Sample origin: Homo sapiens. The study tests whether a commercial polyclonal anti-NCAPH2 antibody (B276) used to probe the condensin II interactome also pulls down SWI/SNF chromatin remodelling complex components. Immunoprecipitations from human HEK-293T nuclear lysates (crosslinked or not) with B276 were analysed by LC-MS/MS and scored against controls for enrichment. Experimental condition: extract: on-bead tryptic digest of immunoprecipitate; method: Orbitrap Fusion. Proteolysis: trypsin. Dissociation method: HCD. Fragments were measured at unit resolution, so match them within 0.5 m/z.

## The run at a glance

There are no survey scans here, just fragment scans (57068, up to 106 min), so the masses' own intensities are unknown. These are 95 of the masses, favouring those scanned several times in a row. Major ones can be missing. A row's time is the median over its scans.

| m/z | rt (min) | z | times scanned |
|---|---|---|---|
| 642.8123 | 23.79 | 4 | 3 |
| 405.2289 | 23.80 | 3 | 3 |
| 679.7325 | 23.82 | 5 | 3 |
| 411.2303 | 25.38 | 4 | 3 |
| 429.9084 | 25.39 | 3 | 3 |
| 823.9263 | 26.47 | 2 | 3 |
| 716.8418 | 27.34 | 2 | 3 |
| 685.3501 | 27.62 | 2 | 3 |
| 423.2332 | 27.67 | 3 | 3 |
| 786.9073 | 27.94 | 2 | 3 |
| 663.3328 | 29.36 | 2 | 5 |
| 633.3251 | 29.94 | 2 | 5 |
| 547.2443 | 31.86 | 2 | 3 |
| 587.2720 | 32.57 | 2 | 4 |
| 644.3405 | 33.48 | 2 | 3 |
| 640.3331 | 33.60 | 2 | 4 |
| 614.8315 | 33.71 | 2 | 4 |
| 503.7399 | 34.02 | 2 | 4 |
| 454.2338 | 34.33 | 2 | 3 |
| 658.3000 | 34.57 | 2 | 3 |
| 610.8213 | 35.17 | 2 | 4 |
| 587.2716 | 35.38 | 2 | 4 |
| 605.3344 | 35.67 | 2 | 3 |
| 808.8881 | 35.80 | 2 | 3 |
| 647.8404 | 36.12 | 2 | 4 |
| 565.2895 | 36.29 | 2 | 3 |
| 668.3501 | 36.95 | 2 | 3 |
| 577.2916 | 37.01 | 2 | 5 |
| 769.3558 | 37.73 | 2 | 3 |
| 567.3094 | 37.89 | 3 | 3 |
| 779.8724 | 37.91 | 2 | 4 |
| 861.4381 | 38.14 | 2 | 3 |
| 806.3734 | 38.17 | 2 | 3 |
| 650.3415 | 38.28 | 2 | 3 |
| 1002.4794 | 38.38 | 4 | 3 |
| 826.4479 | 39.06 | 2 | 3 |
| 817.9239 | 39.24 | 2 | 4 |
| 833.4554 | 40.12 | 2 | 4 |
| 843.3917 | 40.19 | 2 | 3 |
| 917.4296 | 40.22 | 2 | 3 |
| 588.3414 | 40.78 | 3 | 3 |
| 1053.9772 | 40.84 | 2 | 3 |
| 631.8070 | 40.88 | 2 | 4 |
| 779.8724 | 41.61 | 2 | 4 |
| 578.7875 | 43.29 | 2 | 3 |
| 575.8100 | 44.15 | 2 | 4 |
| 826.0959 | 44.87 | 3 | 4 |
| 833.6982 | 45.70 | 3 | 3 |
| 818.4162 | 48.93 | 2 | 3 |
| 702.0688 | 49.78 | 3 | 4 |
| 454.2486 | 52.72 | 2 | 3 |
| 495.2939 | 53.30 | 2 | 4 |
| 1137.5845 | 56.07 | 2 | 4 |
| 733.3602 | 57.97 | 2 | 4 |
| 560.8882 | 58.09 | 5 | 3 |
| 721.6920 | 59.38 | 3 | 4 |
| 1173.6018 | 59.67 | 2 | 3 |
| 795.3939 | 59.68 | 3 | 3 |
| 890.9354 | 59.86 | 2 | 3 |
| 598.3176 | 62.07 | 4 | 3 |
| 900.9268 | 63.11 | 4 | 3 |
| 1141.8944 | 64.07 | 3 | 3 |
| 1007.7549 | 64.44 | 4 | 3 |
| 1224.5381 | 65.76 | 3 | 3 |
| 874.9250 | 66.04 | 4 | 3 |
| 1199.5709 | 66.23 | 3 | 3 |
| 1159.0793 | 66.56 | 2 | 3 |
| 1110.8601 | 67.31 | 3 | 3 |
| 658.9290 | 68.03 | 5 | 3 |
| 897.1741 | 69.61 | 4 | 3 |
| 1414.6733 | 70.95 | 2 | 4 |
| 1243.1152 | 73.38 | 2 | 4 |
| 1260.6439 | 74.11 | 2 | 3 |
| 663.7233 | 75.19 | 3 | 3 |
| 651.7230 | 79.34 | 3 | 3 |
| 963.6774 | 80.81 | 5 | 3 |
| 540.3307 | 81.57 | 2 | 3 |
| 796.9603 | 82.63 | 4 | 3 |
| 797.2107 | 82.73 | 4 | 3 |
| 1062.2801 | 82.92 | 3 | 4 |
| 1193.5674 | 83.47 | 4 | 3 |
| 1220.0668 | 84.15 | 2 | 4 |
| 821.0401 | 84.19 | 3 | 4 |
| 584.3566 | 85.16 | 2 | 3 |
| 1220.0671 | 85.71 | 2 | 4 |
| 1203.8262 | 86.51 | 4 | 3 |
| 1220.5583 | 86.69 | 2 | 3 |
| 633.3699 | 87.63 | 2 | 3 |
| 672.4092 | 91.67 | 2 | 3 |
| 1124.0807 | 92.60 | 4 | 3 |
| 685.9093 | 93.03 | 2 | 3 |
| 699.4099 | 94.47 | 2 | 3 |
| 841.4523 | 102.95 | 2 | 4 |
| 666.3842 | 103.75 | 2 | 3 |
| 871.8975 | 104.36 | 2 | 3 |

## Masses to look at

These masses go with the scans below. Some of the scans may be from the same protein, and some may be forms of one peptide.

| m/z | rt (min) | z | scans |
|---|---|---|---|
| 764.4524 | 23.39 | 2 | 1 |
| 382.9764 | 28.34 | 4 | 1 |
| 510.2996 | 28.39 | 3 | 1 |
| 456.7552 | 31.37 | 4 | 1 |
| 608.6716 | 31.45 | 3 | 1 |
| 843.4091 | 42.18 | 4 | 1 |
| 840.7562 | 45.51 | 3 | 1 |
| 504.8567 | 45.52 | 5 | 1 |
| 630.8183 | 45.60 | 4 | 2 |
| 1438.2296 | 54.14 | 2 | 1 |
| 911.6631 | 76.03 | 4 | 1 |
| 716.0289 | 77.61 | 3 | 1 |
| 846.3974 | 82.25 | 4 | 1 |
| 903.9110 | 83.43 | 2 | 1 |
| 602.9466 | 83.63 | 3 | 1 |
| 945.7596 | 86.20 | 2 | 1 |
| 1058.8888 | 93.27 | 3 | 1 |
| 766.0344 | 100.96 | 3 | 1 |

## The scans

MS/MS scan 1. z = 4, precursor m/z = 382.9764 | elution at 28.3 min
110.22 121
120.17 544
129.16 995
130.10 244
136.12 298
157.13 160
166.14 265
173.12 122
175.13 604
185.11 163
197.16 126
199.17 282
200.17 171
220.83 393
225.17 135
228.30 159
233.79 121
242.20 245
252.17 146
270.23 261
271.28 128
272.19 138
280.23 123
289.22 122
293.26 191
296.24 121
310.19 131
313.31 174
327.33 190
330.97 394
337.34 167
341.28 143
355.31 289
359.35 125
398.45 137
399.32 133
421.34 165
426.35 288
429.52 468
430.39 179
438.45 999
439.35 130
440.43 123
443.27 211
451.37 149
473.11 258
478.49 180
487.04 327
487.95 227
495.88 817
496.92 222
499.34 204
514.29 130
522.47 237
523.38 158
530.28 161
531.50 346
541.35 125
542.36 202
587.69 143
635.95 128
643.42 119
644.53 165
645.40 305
Labelled peaks:
y1: 175.13
y7(2+): 438.45
y8(2+): 495.88
y9(2+): 531.50
y11(2+): 644.53
b2: 242.20
b3: 355.31
a3: 327.33
Candidate: LKLIAN[Deamidated]NTTVERR
ID confidence: low
Close rivals: LKLIANN[Deamidated]TTVERR (low)
Source protein: Actin-like protein 6A (ACTL6A, O96019)

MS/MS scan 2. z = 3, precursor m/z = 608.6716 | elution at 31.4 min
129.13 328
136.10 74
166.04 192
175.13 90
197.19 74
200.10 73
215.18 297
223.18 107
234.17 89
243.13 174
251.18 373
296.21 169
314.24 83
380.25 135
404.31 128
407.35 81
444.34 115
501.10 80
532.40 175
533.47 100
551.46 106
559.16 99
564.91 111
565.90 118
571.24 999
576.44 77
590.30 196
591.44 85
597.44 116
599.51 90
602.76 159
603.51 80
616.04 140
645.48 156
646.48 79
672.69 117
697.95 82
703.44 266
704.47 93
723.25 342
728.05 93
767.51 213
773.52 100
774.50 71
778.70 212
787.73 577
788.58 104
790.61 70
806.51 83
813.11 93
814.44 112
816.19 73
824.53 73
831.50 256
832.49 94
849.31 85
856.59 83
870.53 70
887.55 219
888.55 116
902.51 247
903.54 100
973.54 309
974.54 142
Labelled peaks:
y1: 175.13
y3: 404.31
y4: 532.40
y5: 645.48
y6: 773.52
y7: 887.55
y7(2+): 444.34
y8(2+): 501.10
y9(2+): 551.46
y10(2+): 616.04
y11(2+): 672.69
y12(2+): 723.25
y13(2+): 787.73
y14(3+): 571.24
b2: 251.18
b3: 380.25
b7: 824.53
b10(2+): 590.30
y7-NH3: 870.53
b5-H2O: 576.44
a2: 223.18
parent-H2O(3+): 602.76
y5 iso1: 646.48
y7 iso1: 888.55
Candidate: IHETIETINQLKTQR
ID confidence: high
Source protein: SWI/SNF-related matrix-associated actin-dependent regulator of chromatin subfamily D member 1 (SMARCD1, Q96GM5)

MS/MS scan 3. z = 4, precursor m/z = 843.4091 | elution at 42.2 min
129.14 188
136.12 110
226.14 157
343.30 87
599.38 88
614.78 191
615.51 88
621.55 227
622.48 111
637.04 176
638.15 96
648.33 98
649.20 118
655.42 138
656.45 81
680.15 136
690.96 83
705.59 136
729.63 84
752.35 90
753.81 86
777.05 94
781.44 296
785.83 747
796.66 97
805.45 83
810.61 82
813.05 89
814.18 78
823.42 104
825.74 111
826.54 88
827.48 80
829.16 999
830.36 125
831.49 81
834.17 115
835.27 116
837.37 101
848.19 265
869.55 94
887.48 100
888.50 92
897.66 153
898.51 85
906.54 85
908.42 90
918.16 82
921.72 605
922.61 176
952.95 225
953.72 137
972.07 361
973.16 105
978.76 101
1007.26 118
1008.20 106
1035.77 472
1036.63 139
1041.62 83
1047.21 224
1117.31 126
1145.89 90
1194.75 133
Labelled peaks:
y8: 908.42
y17(2+): 921.72
y18(2+): 978.76
y19(2+): 1007.26
y20(2+): 1035.77
y20(3+): 690.96
y21(2+): 1117.31
y22(2+): 1145.89
y23(3+): 796.66
y24(3+): 829.16
y29(3+): 972.07
b9: 887.48
y1-H2O: 129.14
imm. Y: 136.12
Candidate: MTPQGPSMGPPGYGGNPSVR[Dimethyl]PGLAQSGMDQSRK
ID confidence: very low
Source protein: SWI/SNF-related matrix-associated actin-dependent regulator of chromatin subfamily D member 1 (SMARCD1, Q96GM5), if the peptide is right

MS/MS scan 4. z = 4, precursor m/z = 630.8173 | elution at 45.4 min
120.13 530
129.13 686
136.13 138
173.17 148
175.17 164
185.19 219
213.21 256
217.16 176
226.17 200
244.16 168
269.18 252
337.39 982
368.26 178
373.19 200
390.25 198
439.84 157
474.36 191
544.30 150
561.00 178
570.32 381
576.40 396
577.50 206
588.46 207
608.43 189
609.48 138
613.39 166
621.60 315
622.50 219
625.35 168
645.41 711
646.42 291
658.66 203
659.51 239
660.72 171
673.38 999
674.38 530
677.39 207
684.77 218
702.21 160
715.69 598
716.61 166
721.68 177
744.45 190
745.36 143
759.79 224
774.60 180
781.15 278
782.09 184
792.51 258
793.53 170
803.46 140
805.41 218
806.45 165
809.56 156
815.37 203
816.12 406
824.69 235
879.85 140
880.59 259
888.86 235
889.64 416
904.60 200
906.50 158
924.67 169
Labelled peaks:
y1: 175.17
y3: 390.25
y4: 576.40
y5: 673.38
y5(2+): 337.39
y6: 744.45
b2: 269.18
b3: 368.26
b10(2+): 561.00
b13(2+): 715.69
b14(2+): 781.15
b15(2+): 824.69
b17(2+): 924.67
y5 iso1: 674.38
Candidate: MHVKSEASLHPVLMSEAPWNTR
ID confidence: high
Source protein: Actin-like protein 6A (ACTL6A, O96019)

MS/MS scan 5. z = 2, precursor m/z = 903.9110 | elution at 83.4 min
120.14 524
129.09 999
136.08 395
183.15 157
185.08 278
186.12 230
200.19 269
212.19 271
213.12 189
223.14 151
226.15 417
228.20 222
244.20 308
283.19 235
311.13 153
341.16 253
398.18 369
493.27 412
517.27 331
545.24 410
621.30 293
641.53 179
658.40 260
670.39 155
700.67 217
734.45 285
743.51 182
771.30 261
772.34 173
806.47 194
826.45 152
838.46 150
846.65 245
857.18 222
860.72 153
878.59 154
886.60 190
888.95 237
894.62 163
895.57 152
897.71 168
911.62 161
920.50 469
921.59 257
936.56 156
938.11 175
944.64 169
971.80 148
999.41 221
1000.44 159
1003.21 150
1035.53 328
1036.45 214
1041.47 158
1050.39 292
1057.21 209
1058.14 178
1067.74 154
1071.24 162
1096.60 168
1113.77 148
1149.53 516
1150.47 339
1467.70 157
Labelled peaks:
y4: 493.27
y5: 621.30
y6: 734.45
y7: 920.50
y8: 1035.53
y9: 1149.53
y14(2+): 846.65
b2: 213.12
b3: 341.16
b4: 398.18
b5: 545.24
b6: 658.40
a2: 185.08
a5: 517.27
imm. F: 120.14
y7 iso1: 921.59
y8 iso1: 1036.45
y9 iso1: 1150.47
Candidate: DPQGFINDWLQSQCR
ID confidence: fairly high
Source protein: SWI/SNF-related matrix-associated actin-dependent regulator of chromatin subfamily D member 1 (SMARCD1, Q96GM5)

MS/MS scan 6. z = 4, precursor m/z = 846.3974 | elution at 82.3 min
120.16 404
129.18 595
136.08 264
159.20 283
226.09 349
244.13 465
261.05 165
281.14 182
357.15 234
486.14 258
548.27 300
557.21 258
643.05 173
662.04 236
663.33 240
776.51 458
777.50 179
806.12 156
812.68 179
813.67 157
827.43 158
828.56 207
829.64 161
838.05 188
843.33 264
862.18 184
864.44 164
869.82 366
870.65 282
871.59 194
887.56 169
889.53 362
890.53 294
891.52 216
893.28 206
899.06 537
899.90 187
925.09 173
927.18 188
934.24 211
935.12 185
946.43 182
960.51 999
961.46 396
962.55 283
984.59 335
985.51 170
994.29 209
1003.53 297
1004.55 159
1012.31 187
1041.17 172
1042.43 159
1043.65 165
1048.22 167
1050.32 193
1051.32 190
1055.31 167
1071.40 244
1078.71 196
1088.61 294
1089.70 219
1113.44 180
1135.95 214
Labelled peaks:
y4: 548.27
y5: 663.33
y6: 776.51
y7: 889.53
y8: 960.51
y9: 1088.61
y11(2+): 662.04
y14(2+): 869.82
y21(3+): 838.05
y23(3+): 899.06
b2: 244.13
b10: 1113.44
y1-H2O: 129.18
b2-H2O: 226.09
b3-H2O: 357.15
b5-H2O: 557.21
imm. F: 120.16
imm. Y: 136.08
imm. W: 159.20
y6 iso1: 777.50
y8 iso1: 961.46
y9 iso1: 1089.70
Candidate: ENMEAISPLKN[Deamidated]GMVEDWDSFQAILDHTYK
ID confidence: medium
Close rivals: ENMEAISPLKNGMVEDWDSFQ[Deamidated]AILDHTYK (very low)
Source protein: Actin-like protein 6A (ACTL6A, O96019)

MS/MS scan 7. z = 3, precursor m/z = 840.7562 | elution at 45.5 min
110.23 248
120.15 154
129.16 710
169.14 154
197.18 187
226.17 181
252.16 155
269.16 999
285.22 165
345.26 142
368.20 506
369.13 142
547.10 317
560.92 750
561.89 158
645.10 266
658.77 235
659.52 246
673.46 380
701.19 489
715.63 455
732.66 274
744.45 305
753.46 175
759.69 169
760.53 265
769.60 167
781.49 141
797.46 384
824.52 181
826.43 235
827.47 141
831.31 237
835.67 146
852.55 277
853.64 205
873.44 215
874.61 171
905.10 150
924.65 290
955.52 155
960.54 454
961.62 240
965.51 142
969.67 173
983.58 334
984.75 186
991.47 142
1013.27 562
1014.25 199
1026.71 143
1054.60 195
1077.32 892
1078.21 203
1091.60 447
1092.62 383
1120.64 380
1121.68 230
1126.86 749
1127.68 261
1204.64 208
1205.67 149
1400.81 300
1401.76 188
The same neutral mass as scan 4, in a different charge state and at about the same time. The peaks in common include scan 4's b2, b3, b10(2+), b13(2+), b15(2+), b17(2+), y5 and y6.
Labelled peaks:
y5: 673.46
y6: 744.45
y7: 873.44
y8: 960.54
y9: 1091.60
y10: 1204.64
y12: 1400.81
y12(2+): 701.19
y13(2+): 769.60
y16(2+): 905.10
y17(2+): 969.67
y18(2+): 1013.27
y19(2+): 1077.32
y20(2+): 1126.86
y21(3+): 797.46
b2: 269.16
b3: 368.20
b9: 983.58
b10: 1120.64
b10(2+): 560.92
b13(2+): 715.63
b15(2+): 824.52
b17(2+): 924.65
y13-H2O(2+): 760.53
b8-H2O: 852.55
b9-H2O: 965.51
imm. H: 110.23
b3 iso1: 369.13
y8 iso1: 961.62
b9 iso1: 984.75
y9 iso1: 1092.62
b10 iso1: 1121.68
y10 iso1: 1205.67
y12 iso1: 1401.76
Candidate: MHVKSEASLHPVLMSEAPWNTR
ID confidence: high
Source protein: Actin-like protein 6A (ACTL6A, O96019)

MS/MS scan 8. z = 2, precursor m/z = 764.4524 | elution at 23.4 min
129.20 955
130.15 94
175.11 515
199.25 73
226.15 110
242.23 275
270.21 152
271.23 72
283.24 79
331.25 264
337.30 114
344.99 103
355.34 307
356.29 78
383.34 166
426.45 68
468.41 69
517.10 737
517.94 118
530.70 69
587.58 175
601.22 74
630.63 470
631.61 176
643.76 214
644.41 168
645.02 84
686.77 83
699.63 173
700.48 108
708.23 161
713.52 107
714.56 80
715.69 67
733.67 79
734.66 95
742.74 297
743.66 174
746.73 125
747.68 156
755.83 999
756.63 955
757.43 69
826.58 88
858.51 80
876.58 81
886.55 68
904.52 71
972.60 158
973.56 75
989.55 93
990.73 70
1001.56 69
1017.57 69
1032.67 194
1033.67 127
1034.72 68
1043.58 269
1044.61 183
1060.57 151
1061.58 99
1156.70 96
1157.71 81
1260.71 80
Labelled peaks:
y1: 175.11
y2: 331.25
y8: 989.55
y9: 1060.57
y9(2+): 530.70
y10(2+): 587.58
y12(2+): 708.23
b2: 242.23
b3: 355.34
b4: 468.41
y7-NH3: 858.51
y8-NH3: 972.60
y9-NH3: 1043.58
y10-NH3: 1156.70
b3-H2O: 337.30
parent-H2O(2+): 755.83
b3 iso1: 356.29
y8-NH3 iso1: 973.56
y8 iso1: 990.73
y9-NH3 iso1: 1044.61
y9 iso1: 1061.58
y10-NH3 iso1: 1157.71
Candidate: LKLIANNTTVERR
ID confidence: high
Source protein: Actin-like protein 6A (ACTL6A, O96019)

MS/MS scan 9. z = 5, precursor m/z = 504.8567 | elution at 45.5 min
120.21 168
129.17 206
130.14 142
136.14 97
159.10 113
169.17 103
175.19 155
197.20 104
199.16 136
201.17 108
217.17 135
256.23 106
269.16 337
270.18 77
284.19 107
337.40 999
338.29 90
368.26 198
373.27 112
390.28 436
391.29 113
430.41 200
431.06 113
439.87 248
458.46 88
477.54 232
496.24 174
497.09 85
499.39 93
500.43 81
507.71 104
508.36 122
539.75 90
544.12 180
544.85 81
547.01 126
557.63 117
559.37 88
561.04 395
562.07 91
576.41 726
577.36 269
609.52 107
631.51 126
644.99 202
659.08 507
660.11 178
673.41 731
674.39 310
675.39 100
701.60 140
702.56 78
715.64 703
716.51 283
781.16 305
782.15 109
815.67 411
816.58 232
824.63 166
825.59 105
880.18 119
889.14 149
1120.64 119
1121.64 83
Same neutral mass as scan 7, at another charge and at about the same time. Recurring here: scan 7's b2, b3, b10, b10(2+), b13(2+), b15(2+) and y5.
Labelled peaks:
y1: 175.19
y3: 390.28
y4: 576.41
y5: 673.41
y5(2+): 337.40
b2: 269.16
b3: 368.26
b4: 496.24
b10: 1120.64
b10(2+): 561.04
b11(2+): 609.52
b12(2+): 659.08
b13(2+): 715.64
b14(2+): 781.16
b15(2+): 824.63
b16(2+): 889.14
y4-NH3: 559.37
b15-H2O(2+): 815.67
b16-H2O(2+): 880.18
imm. W: 159.10
y3 iso1: 391.29
y4 iso1: 577.36
y5 iso1: 674.39
b10 iso1: 1121.64
Candidate: MHVKSEASLHPVLMSEAPWNTR
ID confidence: high
Source protein: Actin-like protein 6A (ACTL6A, O96019)

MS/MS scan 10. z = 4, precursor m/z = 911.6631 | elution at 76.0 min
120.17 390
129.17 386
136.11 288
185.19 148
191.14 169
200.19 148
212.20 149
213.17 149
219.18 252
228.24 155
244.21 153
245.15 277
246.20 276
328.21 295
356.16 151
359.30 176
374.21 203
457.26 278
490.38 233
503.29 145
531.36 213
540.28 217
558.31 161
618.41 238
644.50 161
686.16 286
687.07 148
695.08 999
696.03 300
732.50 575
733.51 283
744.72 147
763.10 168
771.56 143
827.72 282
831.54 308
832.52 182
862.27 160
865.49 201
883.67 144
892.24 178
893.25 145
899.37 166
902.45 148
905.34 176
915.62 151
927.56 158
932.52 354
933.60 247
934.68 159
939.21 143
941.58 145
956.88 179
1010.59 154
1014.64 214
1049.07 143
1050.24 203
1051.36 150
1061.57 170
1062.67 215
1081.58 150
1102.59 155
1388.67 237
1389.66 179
Labelled peaks:
y2: 246.20
y3: 359.30
y4: 490.38
y5: 618.41
y6: 732.50
y7: 831.54
y8: 932.52
y9: 1061.57
y12: 1388.67
y12(2+): 695.08
b2: 219.18
b5: 531.36
b6: 644.50
b16(2+): 956.88
b17(2+): 1014.64
y2-H2O: 228.24
b15-H2O(2+): 883.67
a2: 191.14
imm. F: 120.17
y6 iso1: 733.51
y7 iso1: 832.52
y8 iso1: 933.60
y12 iso1: 1389.66
Candidate: AFLQAILEHEEQ[Deamidated]DEEEDEVPDDETVNQMIAR
ID confidence: low
Close rivals: AFLQAILEHEEQDEEEDEVPDDETVNQMIAR at M+1 (very low); AFLQAILEHEEQDEEEDEVPDDETVN[Deamidated]QMIAR (very low)
Source protein: Isoform 2 of SWI/SNF-related matrix-associated actin-dependent regulator of chromatin subfamily A member 4 (SMARCA4, P51532-2), if the peptide is right

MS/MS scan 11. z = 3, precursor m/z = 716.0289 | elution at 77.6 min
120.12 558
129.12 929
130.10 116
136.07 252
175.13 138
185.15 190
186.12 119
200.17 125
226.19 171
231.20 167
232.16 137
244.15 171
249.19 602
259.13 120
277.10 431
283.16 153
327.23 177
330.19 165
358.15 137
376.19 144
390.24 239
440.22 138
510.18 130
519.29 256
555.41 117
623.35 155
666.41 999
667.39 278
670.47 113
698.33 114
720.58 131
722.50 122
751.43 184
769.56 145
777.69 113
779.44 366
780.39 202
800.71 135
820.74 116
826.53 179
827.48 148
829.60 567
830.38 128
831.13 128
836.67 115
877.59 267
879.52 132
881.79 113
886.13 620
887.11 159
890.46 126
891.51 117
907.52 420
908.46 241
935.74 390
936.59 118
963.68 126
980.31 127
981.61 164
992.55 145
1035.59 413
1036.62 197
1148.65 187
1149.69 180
Labelled peaks:
y1: 175.13
y3: 390.24
y4: 519.29
y5: 666.41
y6: 779.44
y7: 907.52
y8: 1035.59
y9: 1148.65
y11(2+): 720.58
y13(2+): 829.60
y14(2+): 886.13
y15(2+): 935.74
b2: 277.10
b3: 376.19
y7-NH3: 890.46
b2-H2O: 259.13
a2: 249.19
imm. F: 120.12
imm. Y: 136.07
y5 iso1: 667.39
y6 iso1: 780.39
y7 iso1: 908.46
y8 iso1: 1036.62
Candidate: EFVICDKYLQQIFESQR
ID confidence: fairly high
Source protein: SWI/SNF-related matrix-associated actin-dependent regulator of chromatin subfamily D member 1 (SMARCD1, Q96GM5)

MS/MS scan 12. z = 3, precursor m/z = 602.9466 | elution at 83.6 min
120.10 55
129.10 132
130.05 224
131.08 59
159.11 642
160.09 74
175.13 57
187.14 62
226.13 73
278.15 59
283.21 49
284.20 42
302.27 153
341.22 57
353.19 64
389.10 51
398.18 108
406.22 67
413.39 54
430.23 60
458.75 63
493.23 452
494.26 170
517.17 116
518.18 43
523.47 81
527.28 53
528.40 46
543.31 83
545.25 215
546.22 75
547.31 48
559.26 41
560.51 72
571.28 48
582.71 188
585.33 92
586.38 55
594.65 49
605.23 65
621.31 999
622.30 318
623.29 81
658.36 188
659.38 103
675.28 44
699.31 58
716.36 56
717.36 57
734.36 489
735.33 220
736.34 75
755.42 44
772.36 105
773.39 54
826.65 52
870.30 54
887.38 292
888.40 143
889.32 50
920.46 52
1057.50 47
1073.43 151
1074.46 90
The same neutral mass as scan 5, at another charge and at about the same time. Shared peaks include that scan's b3, b4, b5, b6, y4, y5, y6 and y7.
Labelled peaks:
y1: 175.13
y2: 278.15
y3: 406.22
y4: 493.23
y5: 621.31
y6: 734.36
y7: 920.46
b3: 341.22
b4: 398.18
b5: 545.25
b6: 658.36
b7: 772.36
b8: 887.38
b9: 1073.43
y6-H2O: 716.36
y6-NH3: 717.36
b5-H2O: 527.28
a5: 517.17
imm. F: 120.10
imm. W: 159.11
y4 iso1: 494.26
b5 iso1: 546.22
y5 iso1: 622.30
b6 iso1: 659.38
y6 iso1: 735.33
b7 iso1: 773.39
b8 iso1: 888.40
b9 iso1: 1074.46
Candidate: DPQGFINDWLQSQCR
ID confidence: fairly high
Source protein: SWI/SNF-related matrix-associated actin-dependent regulator of chromatin subfamily D member 1 (SMARCD1, Q96GM5)

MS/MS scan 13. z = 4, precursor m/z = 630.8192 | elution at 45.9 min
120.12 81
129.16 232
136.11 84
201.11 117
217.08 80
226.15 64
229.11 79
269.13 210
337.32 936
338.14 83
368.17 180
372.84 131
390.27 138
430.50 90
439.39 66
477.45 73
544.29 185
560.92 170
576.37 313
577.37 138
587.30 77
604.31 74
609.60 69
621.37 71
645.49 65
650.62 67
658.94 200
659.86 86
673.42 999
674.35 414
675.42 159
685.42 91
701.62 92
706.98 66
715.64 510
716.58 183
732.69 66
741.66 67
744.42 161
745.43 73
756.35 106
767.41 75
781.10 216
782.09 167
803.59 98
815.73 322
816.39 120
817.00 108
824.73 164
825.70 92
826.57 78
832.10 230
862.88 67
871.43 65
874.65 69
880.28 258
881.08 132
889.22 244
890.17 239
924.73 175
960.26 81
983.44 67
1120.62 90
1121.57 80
The same neutral mass as scan 9, at another charge and at about the same time. Shared peaks include scan 9's b13(2+), b14(2+), b15(2+), b16(2+), y3, y4, y5 and y5(2+).
Labelled peaks:
y3: 390.27
y4: 576.37
y5: 673.42
y5(2+): 337.32
y6: 744.42
y6(2+): 372.84
b2: 269.13
b3: 368.17
b9: 983.44
b10: 1120.62
b10(2+): 560.92
b11(2+): 609.60
b12(2+): 658.94
b13(2+): 715.64
b14(2+): 781.10
b15(2+): 824.73
b16(2+): 889.22
b17(2+): 924.73
y14-H2O(2+): 817.00
b15-H2O(2+): 815.73
y4 iso1: 577.37
y5 iso1: 674.35
y6 iso1: 745.43
b10 iso1: 1121.57
Candidate: MHVKSEASLHPVLMSEAPWNTR
ID confidence: high
Source protein: Actin-like protein 6A (ACTL6A, O96019)

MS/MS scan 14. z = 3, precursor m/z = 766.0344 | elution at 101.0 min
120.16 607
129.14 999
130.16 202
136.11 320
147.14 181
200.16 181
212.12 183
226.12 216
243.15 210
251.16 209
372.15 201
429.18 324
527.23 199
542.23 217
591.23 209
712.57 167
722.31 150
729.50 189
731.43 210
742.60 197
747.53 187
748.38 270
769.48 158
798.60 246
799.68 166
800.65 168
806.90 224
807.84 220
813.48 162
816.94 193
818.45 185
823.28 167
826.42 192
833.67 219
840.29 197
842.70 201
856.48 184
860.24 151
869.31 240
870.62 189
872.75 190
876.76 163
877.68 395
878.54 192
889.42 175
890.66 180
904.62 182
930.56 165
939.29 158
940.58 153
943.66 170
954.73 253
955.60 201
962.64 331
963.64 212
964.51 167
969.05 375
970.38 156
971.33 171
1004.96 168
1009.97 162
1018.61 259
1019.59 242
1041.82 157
Labelled peaks: nothing assigned
Candidate: unknown

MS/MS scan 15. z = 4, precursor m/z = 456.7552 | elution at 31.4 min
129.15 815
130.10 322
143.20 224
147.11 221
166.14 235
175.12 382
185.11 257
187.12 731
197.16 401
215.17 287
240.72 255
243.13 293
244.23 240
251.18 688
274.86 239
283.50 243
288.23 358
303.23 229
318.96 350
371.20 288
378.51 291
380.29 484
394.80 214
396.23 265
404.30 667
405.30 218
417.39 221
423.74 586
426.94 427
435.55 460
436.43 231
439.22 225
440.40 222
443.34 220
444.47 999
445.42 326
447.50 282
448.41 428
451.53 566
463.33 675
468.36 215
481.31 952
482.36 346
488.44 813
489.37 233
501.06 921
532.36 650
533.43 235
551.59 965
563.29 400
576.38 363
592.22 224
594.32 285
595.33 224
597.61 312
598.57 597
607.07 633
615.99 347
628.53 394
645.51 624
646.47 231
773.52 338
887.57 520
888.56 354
The same neutral mass as scan 2, in a different charge state and at about the same time. Recurring here: scan 2's y4, y5, y6, y7, y7(2+), y8(2+), y9(2+) and y10(2+).
Labelled peaks:
y1: 175.12
y2: 303.23
y3: 404.30
y4: 532.36
y5: 645.51
y6: 773.52
y7: 887.57
y7(2+): 444.47
y8(2+): 501.06
y9(2+): 551.59
y10(2+): 615.99
b2: 251.18
b3: 380.29
b4: 481.31
b5: 594.32
b4-H2O: 463.33
b5-H2O: 576.38
y3 iso1: 405.30
b4 iso1: 482.36
y4 iso1: 533.43
y5 iso1: 646.47
y7 iso1: 888.56
Candidate: IHETIETINQLKTQR
ID confidence: high
Source protein: SWI/SNF-related matrix-associated actin-dependent regulator of chromatin subfamily D member 1 (SMARCD1, Q96GM5)

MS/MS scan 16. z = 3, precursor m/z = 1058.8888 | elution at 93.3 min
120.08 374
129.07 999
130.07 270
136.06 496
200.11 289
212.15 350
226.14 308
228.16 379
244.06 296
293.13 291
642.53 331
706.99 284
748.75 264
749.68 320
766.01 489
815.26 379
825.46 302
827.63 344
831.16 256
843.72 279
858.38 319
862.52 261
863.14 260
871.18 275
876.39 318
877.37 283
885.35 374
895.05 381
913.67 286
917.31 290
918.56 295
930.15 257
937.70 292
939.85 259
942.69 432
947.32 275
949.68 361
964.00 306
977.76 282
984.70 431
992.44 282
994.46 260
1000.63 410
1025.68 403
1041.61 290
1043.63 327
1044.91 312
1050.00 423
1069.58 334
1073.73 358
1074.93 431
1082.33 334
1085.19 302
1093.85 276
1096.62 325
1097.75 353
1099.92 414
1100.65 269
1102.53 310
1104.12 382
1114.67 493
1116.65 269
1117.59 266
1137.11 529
Labelled peaks: nothing assigned
Candidate: unknown

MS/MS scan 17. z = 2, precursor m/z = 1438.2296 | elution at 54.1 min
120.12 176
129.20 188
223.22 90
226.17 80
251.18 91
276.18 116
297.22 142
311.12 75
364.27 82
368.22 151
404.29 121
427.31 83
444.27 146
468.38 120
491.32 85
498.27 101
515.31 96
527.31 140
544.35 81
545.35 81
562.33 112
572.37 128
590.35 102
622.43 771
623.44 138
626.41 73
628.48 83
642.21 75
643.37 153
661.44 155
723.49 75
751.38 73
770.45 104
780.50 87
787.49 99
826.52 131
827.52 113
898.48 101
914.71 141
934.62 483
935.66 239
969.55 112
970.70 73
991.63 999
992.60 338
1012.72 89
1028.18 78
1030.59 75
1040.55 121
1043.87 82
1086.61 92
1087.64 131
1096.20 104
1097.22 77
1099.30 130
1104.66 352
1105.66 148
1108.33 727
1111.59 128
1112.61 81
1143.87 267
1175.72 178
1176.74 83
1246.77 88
Labelled peaks:
y4: 468.38
y6: 622.43
y7: 723.49
y8: 780.50
y10: 934.62
y11: 991.63
y12: 1104.66
y13: 1175.72
y14: 1246.77
y19(2+): 787.49
y28(2+): 1108.33
y29(2+): 1143.87
b2: 129.20
b3: 276.18
b4: 404.29
b5: 491.32
b6: 590.35
b7: 661.44
b12: 1030.59
b13: 1087.64
b6-H2O: 572.37
b7-H2O: 643.37
a6: 562.33
imm. F: 120.12
y6 iso1: 623.44
y10 iso1: 935.66
y11 iso1: 992.60
y12 iso1: 1105.66
y13 iso1: 1176.74
Candidate: AGFQSVAPSGGAGASGGAGAAAALGPGGTPGPPVR
ID confidence: high
Source protein: SWI/SNF-related matrix-associated actin-dependent regulator of chromatin subfamily D member 1 (SMARCD1, Q96GM5)

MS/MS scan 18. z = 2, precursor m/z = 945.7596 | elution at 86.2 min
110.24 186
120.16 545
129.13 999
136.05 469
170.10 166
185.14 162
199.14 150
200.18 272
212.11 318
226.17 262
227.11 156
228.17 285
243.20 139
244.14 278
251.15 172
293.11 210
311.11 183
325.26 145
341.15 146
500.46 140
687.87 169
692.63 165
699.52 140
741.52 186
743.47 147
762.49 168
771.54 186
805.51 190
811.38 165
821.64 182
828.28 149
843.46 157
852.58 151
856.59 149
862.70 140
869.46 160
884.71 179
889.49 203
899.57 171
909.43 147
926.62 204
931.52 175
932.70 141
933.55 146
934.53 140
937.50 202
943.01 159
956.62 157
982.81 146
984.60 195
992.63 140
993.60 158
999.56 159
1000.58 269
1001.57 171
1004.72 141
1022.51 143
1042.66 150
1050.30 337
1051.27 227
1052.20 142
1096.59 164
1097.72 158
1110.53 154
Labelled peaks: nothing assigned
Candidate: no peptide assigned

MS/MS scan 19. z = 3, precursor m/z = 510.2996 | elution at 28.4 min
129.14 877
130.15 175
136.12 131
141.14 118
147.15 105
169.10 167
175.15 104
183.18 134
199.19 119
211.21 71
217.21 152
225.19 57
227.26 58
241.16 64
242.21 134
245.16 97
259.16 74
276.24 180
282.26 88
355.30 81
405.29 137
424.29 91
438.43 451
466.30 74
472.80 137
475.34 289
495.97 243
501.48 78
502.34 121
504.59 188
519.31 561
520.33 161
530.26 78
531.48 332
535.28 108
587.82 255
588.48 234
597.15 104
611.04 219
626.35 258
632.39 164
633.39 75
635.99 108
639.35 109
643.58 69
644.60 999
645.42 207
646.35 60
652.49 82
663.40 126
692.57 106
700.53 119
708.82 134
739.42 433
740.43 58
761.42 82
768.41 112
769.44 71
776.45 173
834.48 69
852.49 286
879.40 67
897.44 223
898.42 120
Relative to scan 8, this peptide measures about 0.99 Da heavier. The peaks in common include scan 8's b2, b3, y1 and y10(2+).
Labelled peaks:
y1: 175.15
y6: 761.42
y7(2+): 438.43
y8(2+): 495.97
y9(2+): 531.48
y10(2+): 587.82
y11(2+): 644.60
y12(2+): 708.82
y12(3+): 472.80
b2: 242.21
b3: 355.30
b7: 768.41
b10(2+): 535.28
b2-NH3: 225.19
parent-H2O(3+): 504.59
b7 iso1: 769.44
Candidate: LKLIAN[Deamidated]NTTVERR
ID confidence: medium
Close rivals: LKLIANN[Deamidated]TTVERR (very low)
Source protein: Actin-like protein 6A (ACTL6A, O96019)

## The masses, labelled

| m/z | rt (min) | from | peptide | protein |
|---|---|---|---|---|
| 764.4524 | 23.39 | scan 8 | LKLIANNTTVERR | ACTL6A |
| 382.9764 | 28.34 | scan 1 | LKLIAN[Deamidated]NTTVERR (site uncertain) | ACTL6A |
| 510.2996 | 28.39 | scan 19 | LKLIAN[Deamidated]NTTVERR (site uncertain) | ACTL6A |
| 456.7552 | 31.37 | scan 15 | IHETIETINQLKTQR | SMARCD1 |
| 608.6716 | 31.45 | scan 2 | IHETIETINQLKTQR | SMARCD1 |
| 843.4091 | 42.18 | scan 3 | MTPQGPSMGPPGYGGNPSVR[Dimethyl]PGLAQSGMDQSRK (only a guess) | SMARCD1, if the peptide is right |
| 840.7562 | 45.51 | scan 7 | MHVKSEASLHPVLMSEAPWNTR | ACTL6A |
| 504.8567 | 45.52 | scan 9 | MHVKSEASLHPVLMSEAPWNTR | ACTL6A |
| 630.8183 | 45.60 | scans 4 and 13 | MHVKSEASLHPVLMSEAPWNTR | ACTL6A |
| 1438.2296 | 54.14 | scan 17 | AGFQSVAPSGGAGASGGAGAAAALGPGGTPGPPVR | SMARCD1 |
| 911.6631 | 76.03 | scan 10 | AFLQAILEHEEQ[Deamidated]DEEEDEVPDDETVNQMIAR (uncertain) | SMARCA4, if the peptide is right |
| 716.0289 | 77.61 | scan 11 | EFVICDKYLQQIFESQR | SMARCD1 |
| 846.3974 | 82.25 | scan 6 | ENMEAISPLKN[Deamidated]GMVEDWDSFQAILDHTYK (site uncertain) | ACTL6A |
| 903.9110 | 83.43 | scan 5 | DPQGFINDWLQSQCR | SMARCD1 |
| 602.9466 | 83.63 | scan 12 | DPQGFINDWLQSQCR | SMARCD1 |
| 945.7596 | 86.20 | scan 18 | unlabelled | - |
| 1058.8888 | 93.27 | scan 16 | unlabelled | - |
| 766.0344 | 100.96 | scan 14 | unlabelled | - |

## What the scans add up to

- Scans 1, 4, 6, 7, 8, 9, 13 and 19: 3 peptides of Actin-like protein 6A (ACTL6A, O96019). These scans cover residues 80-130 and 378-390 of its 429 residues.
- Scans 2, 5, 11, 12, 15 and 17: 4 peptides of SWI/SNF-related matrix-associated actin-dependent regulator of chromatin subfamily D member 1 (SMARCD1, Q96GM5). These scans cover residues 5-39, 335-351, 424-438 and 447-461 of its 515 residues. Scan 3 may belong here too.